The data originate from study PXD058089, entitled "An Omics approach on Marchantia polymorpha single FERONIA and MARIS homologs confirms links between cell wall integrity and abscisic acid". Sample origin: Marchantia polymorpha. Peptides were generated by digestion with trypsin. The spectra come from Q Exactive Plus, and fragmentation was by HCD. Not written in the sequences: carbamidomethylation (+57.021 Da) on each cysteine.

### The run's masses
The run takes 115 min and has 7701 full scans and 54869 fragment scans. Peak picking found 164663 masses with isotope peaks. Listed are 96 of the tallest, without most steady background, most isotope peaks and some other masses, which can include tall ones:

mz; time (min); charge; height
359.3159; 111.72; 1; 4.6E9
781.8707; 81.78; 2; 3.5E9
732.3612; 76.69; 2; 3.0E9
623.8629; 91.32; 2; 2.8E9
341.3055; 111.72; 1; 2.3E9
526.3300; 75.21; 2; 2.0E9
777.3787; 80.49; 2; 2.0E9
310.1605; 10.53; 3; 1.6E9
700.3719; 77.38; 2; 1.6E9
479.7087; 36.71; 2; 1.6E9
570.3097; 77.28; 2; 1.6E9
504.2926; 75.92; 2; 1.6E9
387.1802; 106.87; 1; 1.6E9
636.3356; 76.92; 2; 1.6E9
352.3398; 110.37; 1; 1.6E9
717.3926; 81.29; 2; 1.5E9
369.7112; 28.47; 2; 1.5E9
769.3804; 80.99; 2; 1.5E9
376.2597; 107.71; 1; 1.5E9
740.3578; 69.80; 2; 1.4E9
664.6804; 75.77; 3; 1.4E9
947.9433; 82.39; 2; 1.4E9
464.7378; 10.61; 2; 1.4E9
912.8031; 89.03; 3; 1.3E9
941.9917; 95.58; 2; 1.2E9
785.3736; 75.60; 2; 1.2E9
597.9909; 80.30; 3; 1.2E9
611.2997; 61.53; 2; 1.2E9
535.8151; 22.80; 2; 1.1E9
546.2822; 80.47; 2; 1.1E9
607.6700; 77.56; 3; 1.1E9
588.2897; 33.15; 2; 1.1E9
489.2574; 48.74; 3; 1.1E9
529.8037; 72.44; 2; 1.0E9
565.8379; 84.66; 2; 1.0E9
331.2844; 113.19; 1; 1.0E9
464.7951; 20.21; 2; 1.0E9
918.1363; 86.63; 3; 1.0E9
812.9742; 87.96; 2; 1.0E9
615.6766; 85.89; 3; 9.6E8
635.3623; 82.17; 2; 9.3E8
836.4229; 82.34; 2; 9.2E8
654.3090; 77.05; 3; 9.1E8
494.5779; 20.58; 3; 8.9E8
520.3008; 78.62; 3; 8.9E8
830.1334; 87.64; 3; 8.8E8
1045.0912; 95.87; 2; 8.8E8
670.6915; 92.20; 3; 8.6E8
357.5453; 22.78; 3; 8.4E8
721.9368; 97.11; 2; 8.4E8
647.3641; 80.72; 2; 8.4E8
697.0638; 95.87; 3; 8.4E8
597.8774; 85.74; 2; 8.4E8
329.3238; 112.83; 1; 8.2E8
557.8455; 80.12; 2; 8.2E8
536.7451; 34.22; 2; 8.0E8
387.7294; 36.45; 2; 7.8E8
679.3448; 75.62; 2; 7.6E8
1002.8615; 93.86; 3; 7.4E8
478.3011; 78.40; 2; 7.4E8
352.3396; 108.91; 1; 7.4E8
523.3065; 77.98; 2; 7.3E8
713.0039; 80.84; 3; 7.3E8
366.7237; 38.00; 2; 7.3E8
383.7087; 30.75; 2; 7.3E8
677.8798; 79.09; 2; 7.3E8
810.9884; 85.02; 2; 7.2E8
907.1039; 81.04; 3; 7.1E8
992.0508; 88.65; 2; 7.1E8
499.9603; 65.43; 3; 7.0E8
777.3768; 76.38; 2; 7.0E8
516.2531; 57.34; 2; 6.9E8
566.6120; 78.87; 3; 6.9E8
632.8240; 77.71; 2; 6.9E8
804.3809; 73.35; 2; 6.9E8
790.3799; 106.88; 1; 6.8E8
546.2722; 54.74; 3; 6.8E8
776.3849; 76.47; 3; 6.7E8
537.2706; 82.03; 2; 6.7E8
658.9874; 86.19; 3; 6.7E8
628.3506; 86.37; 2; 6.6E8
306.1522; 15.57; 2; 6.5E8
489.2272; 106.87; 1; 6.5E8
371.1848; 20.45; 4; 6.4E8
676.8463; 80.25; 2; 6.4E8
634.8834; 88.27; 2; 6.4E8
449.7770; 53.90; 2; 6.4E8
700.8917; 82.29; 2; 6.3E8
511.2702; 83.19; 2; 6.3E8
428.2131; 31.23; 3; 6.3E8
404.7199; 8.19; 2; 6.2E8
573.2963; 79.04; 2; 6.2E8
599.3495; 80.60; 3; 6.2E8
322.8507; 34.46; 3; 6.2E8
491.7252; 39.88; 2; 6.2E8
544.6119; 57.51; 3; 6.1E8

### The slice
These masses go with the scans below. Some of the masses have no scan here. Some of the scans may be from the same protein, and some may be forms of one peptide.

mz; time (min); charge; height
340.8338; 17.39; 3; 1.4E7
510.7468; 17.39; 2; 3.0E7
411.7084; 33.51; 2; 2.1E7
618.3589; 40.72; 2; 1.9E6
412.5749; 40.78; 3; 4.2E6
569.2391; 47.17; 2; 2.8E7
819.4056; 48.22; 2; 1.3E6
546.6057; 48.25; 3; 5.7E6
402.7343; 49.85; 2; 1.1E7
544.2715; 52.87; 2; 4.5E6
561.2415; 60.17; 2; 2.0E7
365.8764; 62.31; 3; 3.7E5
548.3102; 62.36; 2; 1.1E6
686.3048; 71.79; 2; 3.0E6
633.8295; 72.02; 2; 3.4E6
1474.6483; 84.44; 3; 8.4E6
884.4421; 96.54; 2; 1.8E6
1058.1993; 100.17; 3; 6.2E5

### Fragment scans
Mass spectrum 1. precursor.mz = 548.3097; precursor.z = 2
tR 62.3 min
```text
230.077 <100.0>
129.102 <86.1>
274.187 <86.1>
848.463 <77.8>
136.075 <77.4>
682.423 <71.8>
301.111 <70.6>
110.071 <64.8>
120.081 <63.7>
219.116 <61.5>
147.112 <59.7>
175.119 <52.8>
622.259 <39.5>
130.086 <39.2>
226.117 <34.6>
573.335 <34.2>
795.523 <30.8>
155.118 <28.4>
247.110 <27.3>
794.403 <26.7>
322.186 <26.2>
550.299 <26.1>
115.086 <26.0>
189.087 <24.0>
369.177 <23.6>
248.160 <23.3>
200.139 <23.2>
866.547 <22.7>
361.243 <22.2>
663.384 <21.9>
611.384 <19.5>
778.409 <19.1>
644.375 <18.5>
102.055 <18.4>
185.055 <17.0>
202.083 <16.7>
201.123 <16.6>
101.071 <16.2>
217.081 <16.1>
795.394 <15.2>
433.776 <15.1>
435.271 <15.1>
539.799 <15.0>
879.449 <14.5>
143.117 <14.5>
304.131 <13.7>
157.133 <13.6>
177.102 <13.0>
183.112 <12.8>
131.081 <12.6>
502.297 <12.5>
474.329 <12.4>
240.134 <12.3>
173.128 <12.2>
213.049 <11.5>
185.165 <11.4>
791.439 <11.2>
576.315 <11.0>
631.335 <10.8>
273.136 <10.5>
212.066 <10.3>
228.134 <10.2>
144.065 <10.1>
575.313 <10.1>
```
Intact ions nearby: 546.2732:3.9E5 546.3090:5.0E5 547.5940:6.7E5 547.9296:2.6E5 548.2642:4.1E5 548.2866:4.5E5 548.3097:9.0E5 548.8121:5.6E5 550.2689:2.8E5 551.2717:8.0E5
Best candidate: DNAIAHILTK
Posterior probability: 99%
Peak assignments:
230.08  b2
129.10  y1-H2O
848.46  b8
682.42  y6
301.11  b3
110.07  Imm-H
147.11  y1
130.09  y1-NH3
322.19  int(IAH)
248.16  y2
866.55  y8
361.24  y3
611.38  y5
202.08  a2
433.78  y8^2
435.27  int(IAHI)
539.80  precursor-NH3^2
474.33  y4
213.05  b2-NH3
212.07  b2-H2O

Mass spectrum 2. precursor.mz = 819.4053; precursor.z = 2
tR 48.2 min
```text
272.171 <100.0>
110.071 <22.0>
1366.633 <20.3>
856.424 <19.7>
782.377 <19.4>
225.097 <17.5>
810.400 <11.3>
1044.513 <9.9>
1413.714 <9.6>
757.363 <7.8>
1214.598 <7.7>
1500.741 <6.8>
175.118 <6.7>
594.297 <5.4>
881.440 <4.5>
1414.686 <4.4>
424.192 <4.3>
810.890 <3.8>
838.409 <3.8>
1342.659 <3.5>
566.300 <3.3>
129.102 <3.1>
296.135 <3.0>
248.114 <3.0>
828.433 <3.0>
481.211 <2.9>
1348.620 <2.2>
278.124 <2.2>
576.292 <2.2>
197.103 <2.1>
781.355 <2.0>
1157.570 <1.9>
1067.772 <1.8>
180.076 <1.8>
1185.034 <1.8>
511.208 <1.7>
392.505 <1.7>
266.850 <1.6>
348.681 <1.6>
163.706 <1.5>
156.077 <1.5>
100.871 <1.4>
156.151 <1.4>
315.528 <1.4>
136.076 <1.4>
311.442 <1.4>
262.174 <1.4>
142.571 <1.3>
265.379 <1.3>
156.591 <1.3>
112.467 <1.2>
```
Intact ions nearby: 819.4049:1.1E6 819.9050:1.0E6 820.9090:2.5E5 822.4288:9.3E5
Best candidate: HSAQGLYVPNSPDPR
Posterior probability: 99%
Peak assignments:
272.17  y2
110.07  Imm-H
1366.63  b13
856.42  b8
782.38  y7
225.10  b2
810.40  precursor-H2O^2
1044.51  y9
1413.71  y13
757.36  b7
1214.60  y11
1500.74  y14
175.12  y1
594.30  b6
881.44  y8
424.19  b4
810.89  precursor-NH3^2
838.41  b8-H2O
1342.66  y12
566.30  a6
296.14  b3
828.43  a8
481.21  b5
1348.62  b13-H2O
278.12  b3-H2O
576.29  b6-H2O
197.10  a2
136.08  Imm-Y

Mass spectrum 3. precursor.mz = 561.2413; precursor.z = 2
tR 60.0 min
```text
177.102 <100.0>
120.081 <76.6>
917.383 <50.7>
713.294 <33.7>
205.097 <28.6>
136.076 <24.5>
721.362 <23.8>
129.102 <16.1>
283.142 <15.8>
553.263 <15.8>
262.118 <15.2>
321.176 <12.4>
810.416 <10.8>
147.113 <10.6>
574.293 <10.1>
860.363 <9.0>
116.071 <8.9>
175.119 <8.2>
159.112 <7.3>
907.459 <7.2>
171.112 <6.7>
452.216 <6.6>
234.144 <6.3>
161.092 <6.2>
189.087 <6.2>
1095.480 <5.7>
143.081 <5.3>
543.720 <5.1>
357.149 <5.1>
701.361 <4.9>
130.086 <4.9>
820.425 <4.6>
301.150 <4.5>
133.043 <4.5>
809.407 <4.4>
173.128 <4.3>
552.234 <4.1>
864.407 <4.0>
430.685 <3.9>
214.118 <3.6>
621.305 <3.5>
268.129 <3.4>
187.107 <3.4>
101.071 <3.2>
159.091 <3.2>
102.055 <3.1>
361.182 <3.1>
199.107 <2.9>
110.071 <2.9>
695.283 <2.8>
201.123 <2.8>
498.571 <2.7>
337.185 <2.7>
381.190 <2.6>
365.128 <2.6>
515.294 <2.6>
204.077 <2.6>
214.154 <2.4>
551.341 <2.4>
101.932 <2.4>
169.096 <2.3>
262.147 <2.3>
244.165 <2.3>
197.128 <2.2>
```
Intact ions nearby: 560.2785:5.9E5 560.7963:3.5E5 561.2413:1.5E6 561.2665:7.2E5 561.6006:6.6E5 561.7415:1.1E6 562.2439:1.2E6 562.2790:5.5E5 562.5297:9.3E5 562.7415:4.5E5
Best candidate: GFGFCTMSSK
Posterior probability: 99%
Peak assignments:
177.10  a2
120.08  Imm-F
917.38  y8
713.29  y6
205.10  b2
129.10  y1-H2O
553.26  y5
262.12  b3
321.18  y3
147.11  y1
860.36  y7
452.22  y4
234.14  y2
357.15  y6^2
130.09  y1-NH3
133.04  Imm-C(cam)
552.23  precursor-H2O^2
430.69  y7^2
268.13  y5-H2O^2
695.28  y6-H2O
365.13  int(GFC)

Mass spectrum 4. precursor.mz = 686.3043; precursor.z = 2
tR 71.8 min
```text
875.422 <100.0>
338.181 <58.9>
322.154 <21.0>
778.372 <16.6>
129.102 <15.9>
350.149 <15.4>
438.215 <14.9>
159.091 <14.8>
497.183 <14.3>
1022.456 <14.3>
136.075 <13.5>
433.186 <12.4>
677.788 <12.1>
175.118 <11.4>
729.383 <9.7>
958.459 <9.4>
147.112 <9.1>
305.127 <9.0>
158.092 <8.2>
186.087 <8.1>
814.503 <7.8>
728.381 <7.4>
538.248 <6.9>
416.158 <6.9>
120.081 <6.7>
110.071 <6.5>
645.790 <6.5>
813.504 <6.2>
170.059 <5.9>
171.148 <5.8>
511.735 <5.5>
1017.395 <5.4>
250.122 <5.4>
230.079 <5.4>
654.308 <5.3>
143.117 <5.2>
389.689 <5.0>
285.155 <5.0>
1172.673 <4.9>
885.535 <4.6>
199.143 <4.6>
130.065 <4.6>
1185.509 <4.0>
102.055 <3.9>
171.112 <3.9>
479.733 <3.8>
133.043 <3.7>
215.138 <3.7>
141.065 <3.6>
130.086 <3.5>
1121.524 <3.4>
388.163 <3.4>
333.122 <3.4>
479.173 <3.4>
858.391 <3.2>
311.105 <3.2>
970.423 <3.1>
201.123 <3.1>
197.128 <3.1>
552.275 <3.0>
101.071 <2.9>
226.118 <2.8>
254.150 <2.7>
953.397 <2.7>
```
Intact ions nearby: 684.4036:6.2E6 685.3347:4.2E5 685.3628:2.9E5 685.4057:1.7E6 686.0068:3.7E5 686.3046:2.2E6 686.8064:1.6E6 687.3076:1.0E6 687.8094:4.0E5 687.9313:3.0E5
Best candidate: WYM[Oxidation]PPEVDYR
Posterior probability: 99%
Peak assignments:
875.42  y7
338.18  y2
322.15  a2
778.37  y6
350.15  b2
438.22  y7^2
159.09  Imm-W
497.18  b3
1022.46  y8
136.08  Imm-Y
433.19  b3-CH4SO
677.79  precursor-NH3^2
175.12  y1
958.46  y8-CH4SO
158.09  y1-NH3
538.25  int(PPEVD)
511.74  y8^2
654.31  precursor-CH4SO^2
389.69  y6^2
1185.51  y9
102.06  Imm-E
479.73  y8-CH4SO^2
1121.52  y9-CH4SO
479.17  b3-H2O
858.39  y7-NH3
311.11  int(YM[Oxidation])
970.42  b8-CH4SO
552.28  y4

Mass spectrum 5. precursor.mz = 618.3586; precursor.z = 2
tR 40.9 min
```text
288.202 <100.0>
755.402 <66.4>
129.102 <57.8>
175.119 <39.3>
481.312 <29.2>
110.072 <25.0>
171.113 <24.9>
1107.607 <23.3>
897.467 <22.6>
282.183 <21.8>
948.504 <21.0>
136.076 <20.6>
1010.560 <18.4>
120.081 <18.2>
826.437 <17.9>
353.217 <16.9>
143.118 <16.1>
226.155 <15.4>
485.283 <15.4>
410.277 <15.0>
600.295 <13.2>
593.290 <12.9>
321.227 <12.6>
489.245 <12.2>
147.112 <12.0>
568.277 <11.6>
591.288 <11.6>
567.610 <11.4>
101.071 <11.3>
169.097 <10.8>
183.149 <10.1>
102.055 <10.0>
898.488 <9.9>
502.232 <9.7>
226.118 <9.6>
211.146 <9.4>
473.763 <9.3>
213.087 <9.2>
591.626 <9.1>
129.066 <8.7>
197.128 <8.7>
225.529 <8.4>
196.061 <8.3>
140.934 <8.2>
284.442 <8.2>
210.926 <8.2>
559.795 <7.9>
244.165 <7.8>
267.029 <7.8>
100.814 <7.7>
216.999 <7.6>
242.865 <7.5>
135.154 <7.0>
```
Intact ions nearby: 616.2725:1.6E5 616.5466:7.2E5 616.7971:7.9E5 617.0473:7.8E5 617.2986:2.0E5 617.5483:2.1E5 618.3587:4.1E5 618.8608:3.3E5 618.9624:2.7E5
Best candidate: KPLAAPASPDIR
Posterior probability: 99%
Peak assignments:
288.20  y2
755.40  y7
175.12  y1
481.31  b5
1107.61  y11
897.47  y9
282.18  int(PLA)
948.50  b10
1010.56  y10
826.44  y8
353.22  int(PLAA)
226.16  b2
410.28  b4
321.23  b3-H2O
169.10  int(AP)
183.15  int(PL-CO)
211.15  int(PL)
213.09  int(PD)

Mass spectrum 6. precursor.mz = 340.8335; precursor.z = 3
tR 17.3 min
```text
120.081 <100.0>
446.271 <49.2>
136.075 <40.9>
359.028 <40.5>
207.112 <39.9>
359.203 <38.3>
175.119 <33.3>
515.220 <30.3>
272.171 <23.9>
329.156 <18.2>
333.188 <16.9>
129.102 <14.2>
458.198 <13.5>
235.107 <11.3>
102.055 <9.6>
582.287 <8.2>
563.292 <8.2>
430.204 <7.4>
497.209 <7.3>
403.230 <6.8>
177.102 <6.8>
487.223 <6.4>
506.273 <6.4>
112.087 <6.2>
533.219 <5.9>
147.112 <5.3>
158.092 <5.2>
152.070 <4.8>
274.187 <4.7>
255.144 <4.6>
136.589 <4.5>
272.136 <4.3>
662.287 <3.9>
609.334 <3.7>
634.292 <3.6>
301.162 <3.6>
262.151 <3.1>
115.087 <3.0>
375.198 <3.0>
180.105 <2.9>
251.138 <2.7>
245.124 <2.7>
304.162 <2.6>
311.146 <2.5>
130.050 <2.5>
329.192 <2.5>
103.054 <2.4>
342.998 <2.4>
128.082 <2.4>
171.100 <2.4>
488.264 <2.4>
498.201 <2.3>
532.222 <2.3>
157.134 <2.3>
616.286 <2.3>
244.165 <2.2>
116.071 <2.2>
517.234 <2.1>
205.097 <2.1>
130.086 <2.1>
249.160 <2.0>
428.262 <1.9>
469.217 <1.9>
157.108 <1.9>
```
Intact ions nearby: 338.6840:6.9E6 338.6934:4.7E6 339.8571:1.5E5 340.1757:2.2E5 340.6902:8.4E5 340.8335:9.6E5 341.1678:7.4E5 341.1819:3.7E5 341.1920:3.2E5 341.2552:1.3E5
Best candidate: RDGEGFSPR
Posterior probability: 99%
Peak assignments:
120.08  Imm-F
207.11  int(FS-CO)
359.20  y3
175.12  y1
515.22  b5
272.17  y2
329.16  b3
458.20  b4
235.11  int(FS)
102.06  Imm-E
563.29  y5
430.20  a4
497.21  b5-H2O
177.10  int(GF-CO)
487.22  a5
506.27  y4
112.09  Imm-R-NH3
158.09  y1-NH3
255.14  y2-NH3
136.59  y2^2
272.14  b2
662.29  b6
634.29  a6
301.16  a3
180.11  y3^2
245.12  y4-NH3^2
311.15  b3-H2O
171.10  y3-H2O^2
488.26  y4-H2O
205.10  int(GF)
157.11  y1-H2O

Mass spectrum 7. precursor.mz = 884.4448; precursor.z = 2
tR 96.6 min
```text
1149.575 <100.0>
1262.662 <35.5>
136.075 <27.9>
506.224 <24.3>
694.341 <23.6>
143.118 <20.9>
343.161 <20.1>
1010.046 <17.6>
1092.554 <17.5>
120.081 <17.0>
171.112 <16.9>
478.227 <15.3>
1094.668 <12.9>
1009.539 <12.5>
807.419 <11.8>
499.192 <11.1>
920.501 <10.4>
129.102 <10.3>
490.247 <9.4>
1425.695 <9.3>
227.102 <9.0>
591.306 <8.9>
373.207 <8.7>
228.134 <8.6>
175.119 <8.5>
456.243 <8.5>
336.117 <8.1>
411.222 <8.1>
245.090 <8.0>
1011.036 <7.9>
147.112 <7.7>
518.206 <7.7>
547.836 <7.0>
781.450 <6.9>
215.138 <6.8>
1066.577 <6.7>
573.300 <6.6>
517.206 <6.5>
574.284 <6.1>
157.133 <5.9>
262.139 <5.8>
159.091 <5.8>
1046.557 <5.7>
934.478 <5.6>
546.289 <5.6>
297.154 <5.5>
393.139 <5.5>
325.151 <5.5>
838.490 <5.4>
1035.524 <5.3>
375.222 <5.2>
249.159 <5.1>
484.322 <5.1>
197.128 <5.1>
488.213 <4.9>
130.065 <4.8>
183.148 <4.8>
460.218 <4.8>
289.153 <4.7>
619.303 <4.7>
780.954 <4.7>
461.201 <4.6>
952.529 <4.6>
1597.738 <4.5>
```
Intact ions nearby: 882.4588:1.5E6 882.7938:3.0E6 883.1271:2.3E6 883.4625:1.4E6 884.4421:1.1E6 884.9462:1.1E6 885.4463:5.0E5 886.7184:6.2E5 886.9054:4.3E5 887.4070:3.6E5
Best candidate: GLGDYIGGDLLGFDLDK
Posterior probability: 99%
Peak assignments:
1149.58  y11
1262.66  y12
136.08  Imm-Y
506.22  b5
694.34  y6
143.12  a2
343.16  b4
1092.55  y10
120.08  Imm-F
171.11  b2
478.23  a5
807.42  y7
920.50  y8
129.10  y1-H2O
490.25  y4
228.13  b3
336.12  int(GDY)
147.11  y1
262.14  y2
325.15  b4-H2O
1035.52  y9
375.22  y3
488.21  b5-H2O
619.30  b6

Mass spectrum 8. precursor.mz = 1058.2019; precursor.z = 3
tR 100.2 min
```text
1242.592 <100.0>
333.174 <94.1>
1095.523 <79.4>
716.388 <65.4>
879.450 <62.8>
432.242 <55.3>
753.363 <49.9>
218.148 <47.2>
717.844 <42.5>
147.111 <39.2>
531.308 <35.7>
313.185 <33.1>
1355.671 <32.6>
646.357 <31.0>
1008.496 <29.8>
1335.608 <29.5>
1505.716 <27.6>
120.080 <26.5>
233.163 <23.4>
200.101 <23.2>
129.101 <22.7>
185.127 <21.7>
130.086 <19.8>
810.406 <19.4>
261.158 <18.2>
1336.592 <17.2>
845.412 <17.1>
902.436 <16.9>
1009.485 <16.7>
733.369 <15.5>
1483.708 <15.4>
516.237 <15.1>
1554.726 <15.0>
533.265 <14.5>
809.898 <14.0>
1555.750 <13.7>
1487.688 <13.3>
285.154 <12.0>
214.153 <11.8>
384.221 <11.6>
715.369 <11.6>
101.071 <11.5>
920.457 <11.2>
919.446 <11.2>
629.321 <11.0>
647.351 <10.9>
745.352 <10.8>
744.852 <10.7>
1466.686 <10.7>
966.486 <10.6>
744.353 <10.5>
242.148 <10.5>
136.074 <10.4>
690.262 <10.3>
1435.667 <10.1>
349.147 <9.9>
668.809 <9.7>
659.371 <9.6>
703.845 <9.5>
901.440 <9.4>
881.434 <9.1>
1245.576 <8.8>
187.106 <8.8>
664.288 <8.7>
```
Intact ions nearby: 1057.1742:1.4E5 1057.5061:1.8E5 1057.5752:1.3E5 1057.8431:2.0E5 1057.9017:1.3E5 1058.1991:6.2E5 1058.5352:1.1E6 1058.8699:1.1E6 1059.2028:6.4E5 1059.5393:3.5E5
Best candidate: IFTGNLSWSVDDVALAQLFSEYGQVVDAK
Posterior probability: 99%
Peak assignments:
1242.59  y11
333.17  y3
1095.52  y10
716.39  y7
879.45  y8
432.24  y4
218.15  y2
147.11  y1
531.31  y5
313.19  int(LAQ)
1355.67  y12
646.36  b6
1008.50  y9
1335.61  b12
1505.72  b14
120.08  Imm-F
233.16  a2
200.10  int(AQ)
129.10  y1-H2O
185.13  int(AL)
130.09  y1-NH3
261.16  b2
902.44  b8-NH3
733.37  y13-H2O^2
516.24  b5-NH3
533.27  b5
285.15  int(GNL)
214.15  int(QL-CO)
384.22  int(ALAQ)
715.37  b7-H2O
101.07  Imm-Q
629.32  b6-NH3
242.15  int(QL)
136.07  Imm-Y
349.15  int(YGQ)
659.37  y6
187.11  int(SV)

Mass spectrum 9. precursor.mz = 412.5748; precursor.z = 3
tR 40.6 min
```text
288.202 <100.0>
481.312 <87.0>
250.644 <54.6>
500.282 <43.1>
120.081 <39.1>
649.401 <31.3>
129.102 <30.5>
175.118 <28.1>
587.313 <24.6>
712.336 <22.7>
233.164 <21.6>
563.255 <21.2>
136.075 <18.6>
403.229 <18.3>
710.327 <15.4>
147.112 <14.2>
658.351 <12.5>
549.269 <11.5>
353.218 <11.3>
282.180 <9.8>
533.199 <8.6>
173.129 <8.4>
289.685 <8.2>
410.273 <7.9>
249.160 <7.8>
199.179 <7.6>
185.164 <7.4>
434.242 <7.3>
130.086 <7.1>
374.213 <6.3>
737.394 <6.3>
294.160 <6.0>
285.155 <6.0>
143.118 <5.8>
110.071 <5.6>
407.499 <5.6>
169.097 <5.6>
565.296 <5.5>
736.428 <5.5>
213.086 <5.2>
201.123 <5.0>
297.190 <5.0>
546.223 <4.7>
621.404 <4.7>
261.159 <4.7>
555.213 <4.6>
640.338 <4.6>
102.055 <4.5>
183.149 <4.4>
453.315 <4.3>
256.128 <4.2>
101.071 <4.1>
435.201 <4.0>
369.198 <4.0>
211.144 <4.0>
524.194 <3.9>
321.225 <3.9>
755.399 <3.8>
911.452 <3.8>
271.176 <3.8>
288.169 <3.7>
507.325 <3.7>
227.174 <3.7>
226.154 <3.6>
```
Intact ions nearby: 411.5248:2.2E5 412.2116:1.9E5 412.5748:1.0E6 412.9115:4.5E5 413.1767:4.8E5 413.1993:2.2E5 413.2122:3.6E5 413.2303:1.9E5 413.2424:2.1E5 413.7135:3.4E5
Same neutral mass as scan 5, at another charge and at about the same time. The peaks in common include that scan's b2, b4, b5, y1, y2 and y7.
Best candidate: KPLAAPASPDIR
Posterior probability: 99%
Peak assignments:
288.20  y2
481.31  b5
250.64  y4^2
500.28  y4
649.40  b7
175.12  y1
587.31  y5
403.23  y3
658.35  y6
353.22  int(PLAA)
282.18  int(PLA)
289.69  b6^2
410.27  b4
737.39  y7-H2O
294.16  y5^2
285.16  y5-H2O^2
169.10  int(AP)
736.43  b8
213.09  int(PD)
621.40  a7
640.34  y6-H2O
183.15  int(PL-CO)
453.32  a5
256.13  int(PAS)
369.20  y7-H2O^2
211.14  int(PL)
321.23  b3-H2O
755.40  y7
271.18  y2-NH3
226.15  b2

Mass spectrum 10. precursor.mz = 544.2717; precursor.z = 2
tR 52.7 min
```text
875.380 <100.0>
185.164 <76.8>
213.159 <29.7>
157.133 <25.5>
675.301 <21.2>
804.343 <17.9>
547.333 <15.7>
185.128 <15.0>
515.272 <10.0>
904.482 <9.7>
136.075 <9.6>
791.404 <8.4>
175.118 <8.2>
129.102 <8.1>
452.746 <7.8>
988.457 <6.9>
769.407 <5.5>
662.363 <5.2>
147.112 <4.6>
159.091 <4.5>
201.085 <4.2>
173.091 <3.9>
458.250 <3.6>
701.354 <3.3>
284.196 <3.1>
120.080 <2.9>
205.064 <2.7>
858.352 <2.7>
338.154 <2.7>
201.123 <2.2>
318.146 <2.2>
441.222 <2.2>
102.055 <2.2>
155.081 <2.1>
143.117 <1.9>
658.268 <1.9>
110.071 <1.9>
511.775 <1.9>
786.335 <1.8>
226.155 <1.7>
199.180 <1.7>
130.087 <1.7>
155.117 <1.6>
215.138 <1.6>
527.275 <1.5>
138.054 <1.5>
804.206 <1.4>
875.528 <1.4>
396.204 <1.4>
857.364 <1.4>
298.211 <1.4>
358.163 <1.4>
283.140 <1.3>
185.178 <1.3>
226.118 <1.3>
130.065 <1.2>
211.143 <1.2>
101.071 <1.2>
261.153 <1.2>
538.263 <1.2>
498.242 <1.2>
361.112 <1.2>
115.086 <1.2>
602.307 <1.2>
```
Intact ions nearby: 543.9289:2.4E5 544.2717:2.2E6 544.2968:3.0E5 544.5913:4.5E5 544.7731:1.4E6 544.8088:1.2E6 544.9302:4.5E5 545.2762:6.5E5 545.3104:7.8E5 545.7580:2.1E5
Best candidate: VIAECGPWR
Posterior probability: 99%
Peak assignments:
875.38  y7
185.16  a2
213.16  b2
675.30  y5
804.34  y6
515.27  y4
175.12  y1
988.46  y8
159.09  Imm-W
201.09  int(AE)
173.09  int(AE-CO)
458.25  y3
284.20  b3
858.35  y7-NH3
338.15  y5^2
441.22  y3-NH3
102.06  Imm-E
155.08  int(GP)
658.27  y5-NH3
786.34  y6-H2O
857.36  y7-H2O
498.24  y4-NH3
Likely interfering peptide: ALLEDPKFR, charge 2, m/z 544.81; its peaks: b2 185.13, b3 298.21, y4 547.33, y5 662.36, y6 791.40, y7 904.48

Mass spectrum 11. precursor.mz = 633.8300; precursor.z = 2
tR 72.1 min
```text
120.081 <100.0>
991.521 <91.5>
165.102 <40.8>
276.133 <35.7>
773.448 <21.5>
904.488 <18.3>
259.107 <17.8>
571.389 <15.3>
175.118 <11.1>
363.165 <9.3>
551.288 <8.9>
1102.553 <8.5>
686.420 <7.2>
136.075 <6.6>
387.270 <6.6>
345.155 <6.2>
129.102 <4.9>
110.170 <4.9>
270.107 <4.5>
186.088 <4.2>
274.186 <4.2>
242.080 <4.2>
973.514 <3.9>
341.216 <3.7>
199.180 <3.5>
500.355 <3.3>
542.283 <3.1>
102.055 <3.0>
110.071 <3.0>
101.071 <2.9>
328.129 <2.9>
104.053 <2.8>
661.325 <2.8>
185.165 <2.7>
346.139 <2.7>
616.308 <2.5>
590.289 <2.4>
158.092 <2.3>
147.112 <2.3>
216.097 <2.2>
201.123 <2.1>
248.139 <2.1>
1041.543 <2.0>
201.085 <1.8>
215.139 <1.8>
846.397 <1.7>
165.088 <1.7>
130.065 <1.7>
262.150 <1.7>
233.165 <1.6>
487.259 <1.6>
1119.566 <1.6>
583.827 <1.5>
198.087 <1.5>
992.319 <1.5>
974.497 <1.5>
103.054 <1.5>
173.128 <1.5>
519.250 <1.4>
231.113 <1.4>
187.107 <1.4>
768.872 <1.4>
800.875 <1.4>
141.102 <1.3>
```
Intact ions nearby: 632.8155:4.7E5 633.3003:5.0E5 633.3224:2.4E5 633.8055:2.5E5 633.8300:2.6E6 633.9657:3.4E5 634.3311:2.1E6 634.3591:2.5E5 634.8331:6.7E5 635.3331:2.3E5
Best candidate: FQSMSDAIIVR
Posterior probability: 99%
Peak assignments:
120.08  Imm-F
991.52  y9
276.13  b2
773.45  y7
904.49  y8
259.11  b2-NH3
571.39  y5
175.12  y1
363.17  b3
551.29  y10-H2O^2
1102.55  y10-NH3
686.42  y6
387.27  y3
345.16  b3-H2O
274.19  y2
973.51  y9-H2O
500.36  y4
101.07  Imm-Q
104.05  Imm-M
346.14  b3-NH3
158.09  y1-NH3
216.10  int(QS)
248.14  a2
487.26  y9-H2O^2
198.09  int(QS-H2O)
974.50  y9-NH3

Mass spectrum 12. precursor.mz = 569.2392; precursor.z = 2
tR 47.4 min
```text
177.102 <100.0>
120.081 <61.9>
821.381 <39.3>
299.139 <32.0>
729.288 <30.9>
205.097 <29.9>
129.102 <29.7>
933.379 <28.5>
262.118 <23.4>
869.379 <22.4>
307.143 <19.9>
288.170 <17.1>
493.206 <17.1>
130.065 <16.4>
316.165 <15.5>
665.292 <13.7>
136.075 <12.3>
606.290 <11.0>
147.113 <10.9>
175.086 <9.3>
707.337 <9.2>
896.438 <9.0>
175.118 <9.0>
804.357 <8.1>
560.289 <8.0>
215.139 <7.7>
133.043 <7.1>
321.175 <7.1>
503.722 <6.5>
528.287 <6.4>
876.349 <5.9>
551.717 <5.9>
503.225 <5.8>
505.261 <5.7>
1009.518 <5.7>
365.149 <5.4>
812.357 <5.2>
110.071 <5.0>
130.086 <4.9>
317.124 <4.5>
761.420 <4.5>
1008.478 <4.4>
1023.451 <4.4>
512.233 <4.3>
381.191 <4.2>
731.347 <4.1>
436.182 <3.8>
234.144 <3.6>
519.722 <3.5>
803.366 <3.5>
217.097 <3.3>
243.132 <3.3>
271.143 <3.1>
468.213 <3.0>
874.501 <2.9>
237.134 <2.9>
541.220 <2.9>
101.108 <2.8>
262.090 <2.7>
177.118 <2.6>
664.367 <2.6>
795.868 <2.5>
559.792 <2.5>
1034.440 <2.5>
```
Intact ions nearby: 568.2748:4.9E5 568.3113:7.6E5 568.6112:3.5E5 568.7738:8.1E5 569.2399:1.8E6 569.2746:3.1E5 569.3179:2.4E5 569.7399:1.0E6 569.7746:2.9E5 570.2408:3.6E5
Compared with scan 3, the neutral mass is about 16.00 Da heavier. Shared peaks include scan 3's b2, b3, y1, y2 and y3. Shifted by that mass, divided by the ion's charge: that scan's y4 to 468.21, y6 to 729.29, y6^2 to 365.15, y7 to 876.35, y8 to 933.38.
Best candidate: GFGFCTM[Oxidation]SSK
Posterior probability: 99%
Peak assignments:
177.10  a2
120.08  Imm-F
729.29  y6
205.10  b2
129.10  y1-H2O
933.38  y8
262.12  b3
869.38  y8-CH4SO
665.29  y6-CH4SO
147.11  y1
133.04  Imm-C(cam)
321.18  y3
876.35  y7
505.26  y5-CH4SO
365.15  y6^2
812.36  y7-CH4SO
130.09  y1-NH3
234.14  y2
468.21  y4
101.11  Imm-K

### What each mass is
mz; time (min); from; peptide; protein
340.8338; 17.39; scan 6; RDGEGFSPR; RRM domain-containing protein (A0A176WTC8)
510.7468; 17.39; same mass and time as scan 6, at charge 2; RDGEGFSPR; RRM domain-containing protein (A0A176WTC8)
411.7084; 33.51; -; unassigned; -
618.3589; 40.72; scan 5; KPLAAPASPDIR; Uncharacterized protein (A0AAF6B1R3)
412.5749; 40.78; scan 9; KPLAAPASPDIR; Uncharacterized protein (A0AAF6B1R3)
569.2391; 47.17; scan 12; GFGFCTM[Oxidation]SSK; RRM domain-containing protein (A0A176WTC8)
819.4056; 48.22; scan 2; HSAQGLYVPNSPDPR; Uncharacterized protein (A0AAF6B1R3)
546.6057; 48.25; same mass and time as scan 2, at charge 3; HSAQGLYVPNSPDPR; Uncharacterized protein (A0AAF6B1R3)
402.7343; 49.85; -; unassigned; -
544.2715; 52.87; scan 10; VIAECGPWR; NAD(P)H-quinone oxidoreductase subunit N, chloroplastic (A0A176W696)
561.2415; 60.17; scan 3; GFGFCTMSSK; RRM domain-containing protein (A0A176WTC8)
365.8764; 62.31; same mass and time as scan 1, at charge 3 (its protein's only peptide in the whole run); DNAIAHILTK; LisH domain-containing protein (A0AAF6BVZ2) (rests on one peptide)
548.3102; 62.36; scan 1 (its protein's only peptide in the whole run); DNAIAHILTK; LisH domain-containing protein (A0AAF6BVZ2) (rests on one peptide)
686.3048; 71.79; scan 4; WYM[Oxidation]PPEVDYR; NAD(P)H-quinone oxidoreductase subunit N, chloroplastic (A0A176W696)
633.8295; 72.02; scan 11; FQSMSDAIIVR; Uncharacterized protein (A0AAF6B1R3)
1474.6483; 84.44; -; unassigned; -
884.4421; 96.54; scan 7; GLGDYIGGDLLGFDLDK; NAD(P)H-quinone oxidoreductase subunit N, chloroplastic (A0A176W696)
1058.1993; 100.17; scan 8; IFTGNLSWSVDDVALAQLFSEYGQVVDAK; RRM domain-containing protein (A0A176WTC8)

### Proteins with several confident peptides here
- Scans 2, 5, 9 and 11: 3 peptides of Uncharacterized protein (Mp_3g17240, A0AAF6B1R3). These scans cover residues 82-92, 132-143 and 193-207 of its 273 residues.
- Scans 3, 6, 8 and 12: 3 peptides of RRM domain-containing protein (AXG93_4225s1560, A0A176WTC8). These scans cover residues 203-211, 222-250 and 262-271 of its 332 residues.
- Scans 4, 7 and 10: 3 peptides of NAD(P)H-quinone oxidoreductase subunit N, chloroplastic (AXG93_2175s1320, A0A176W696). These scans cover residues 77-93, 192-201 and 242-250 of its 299 residues.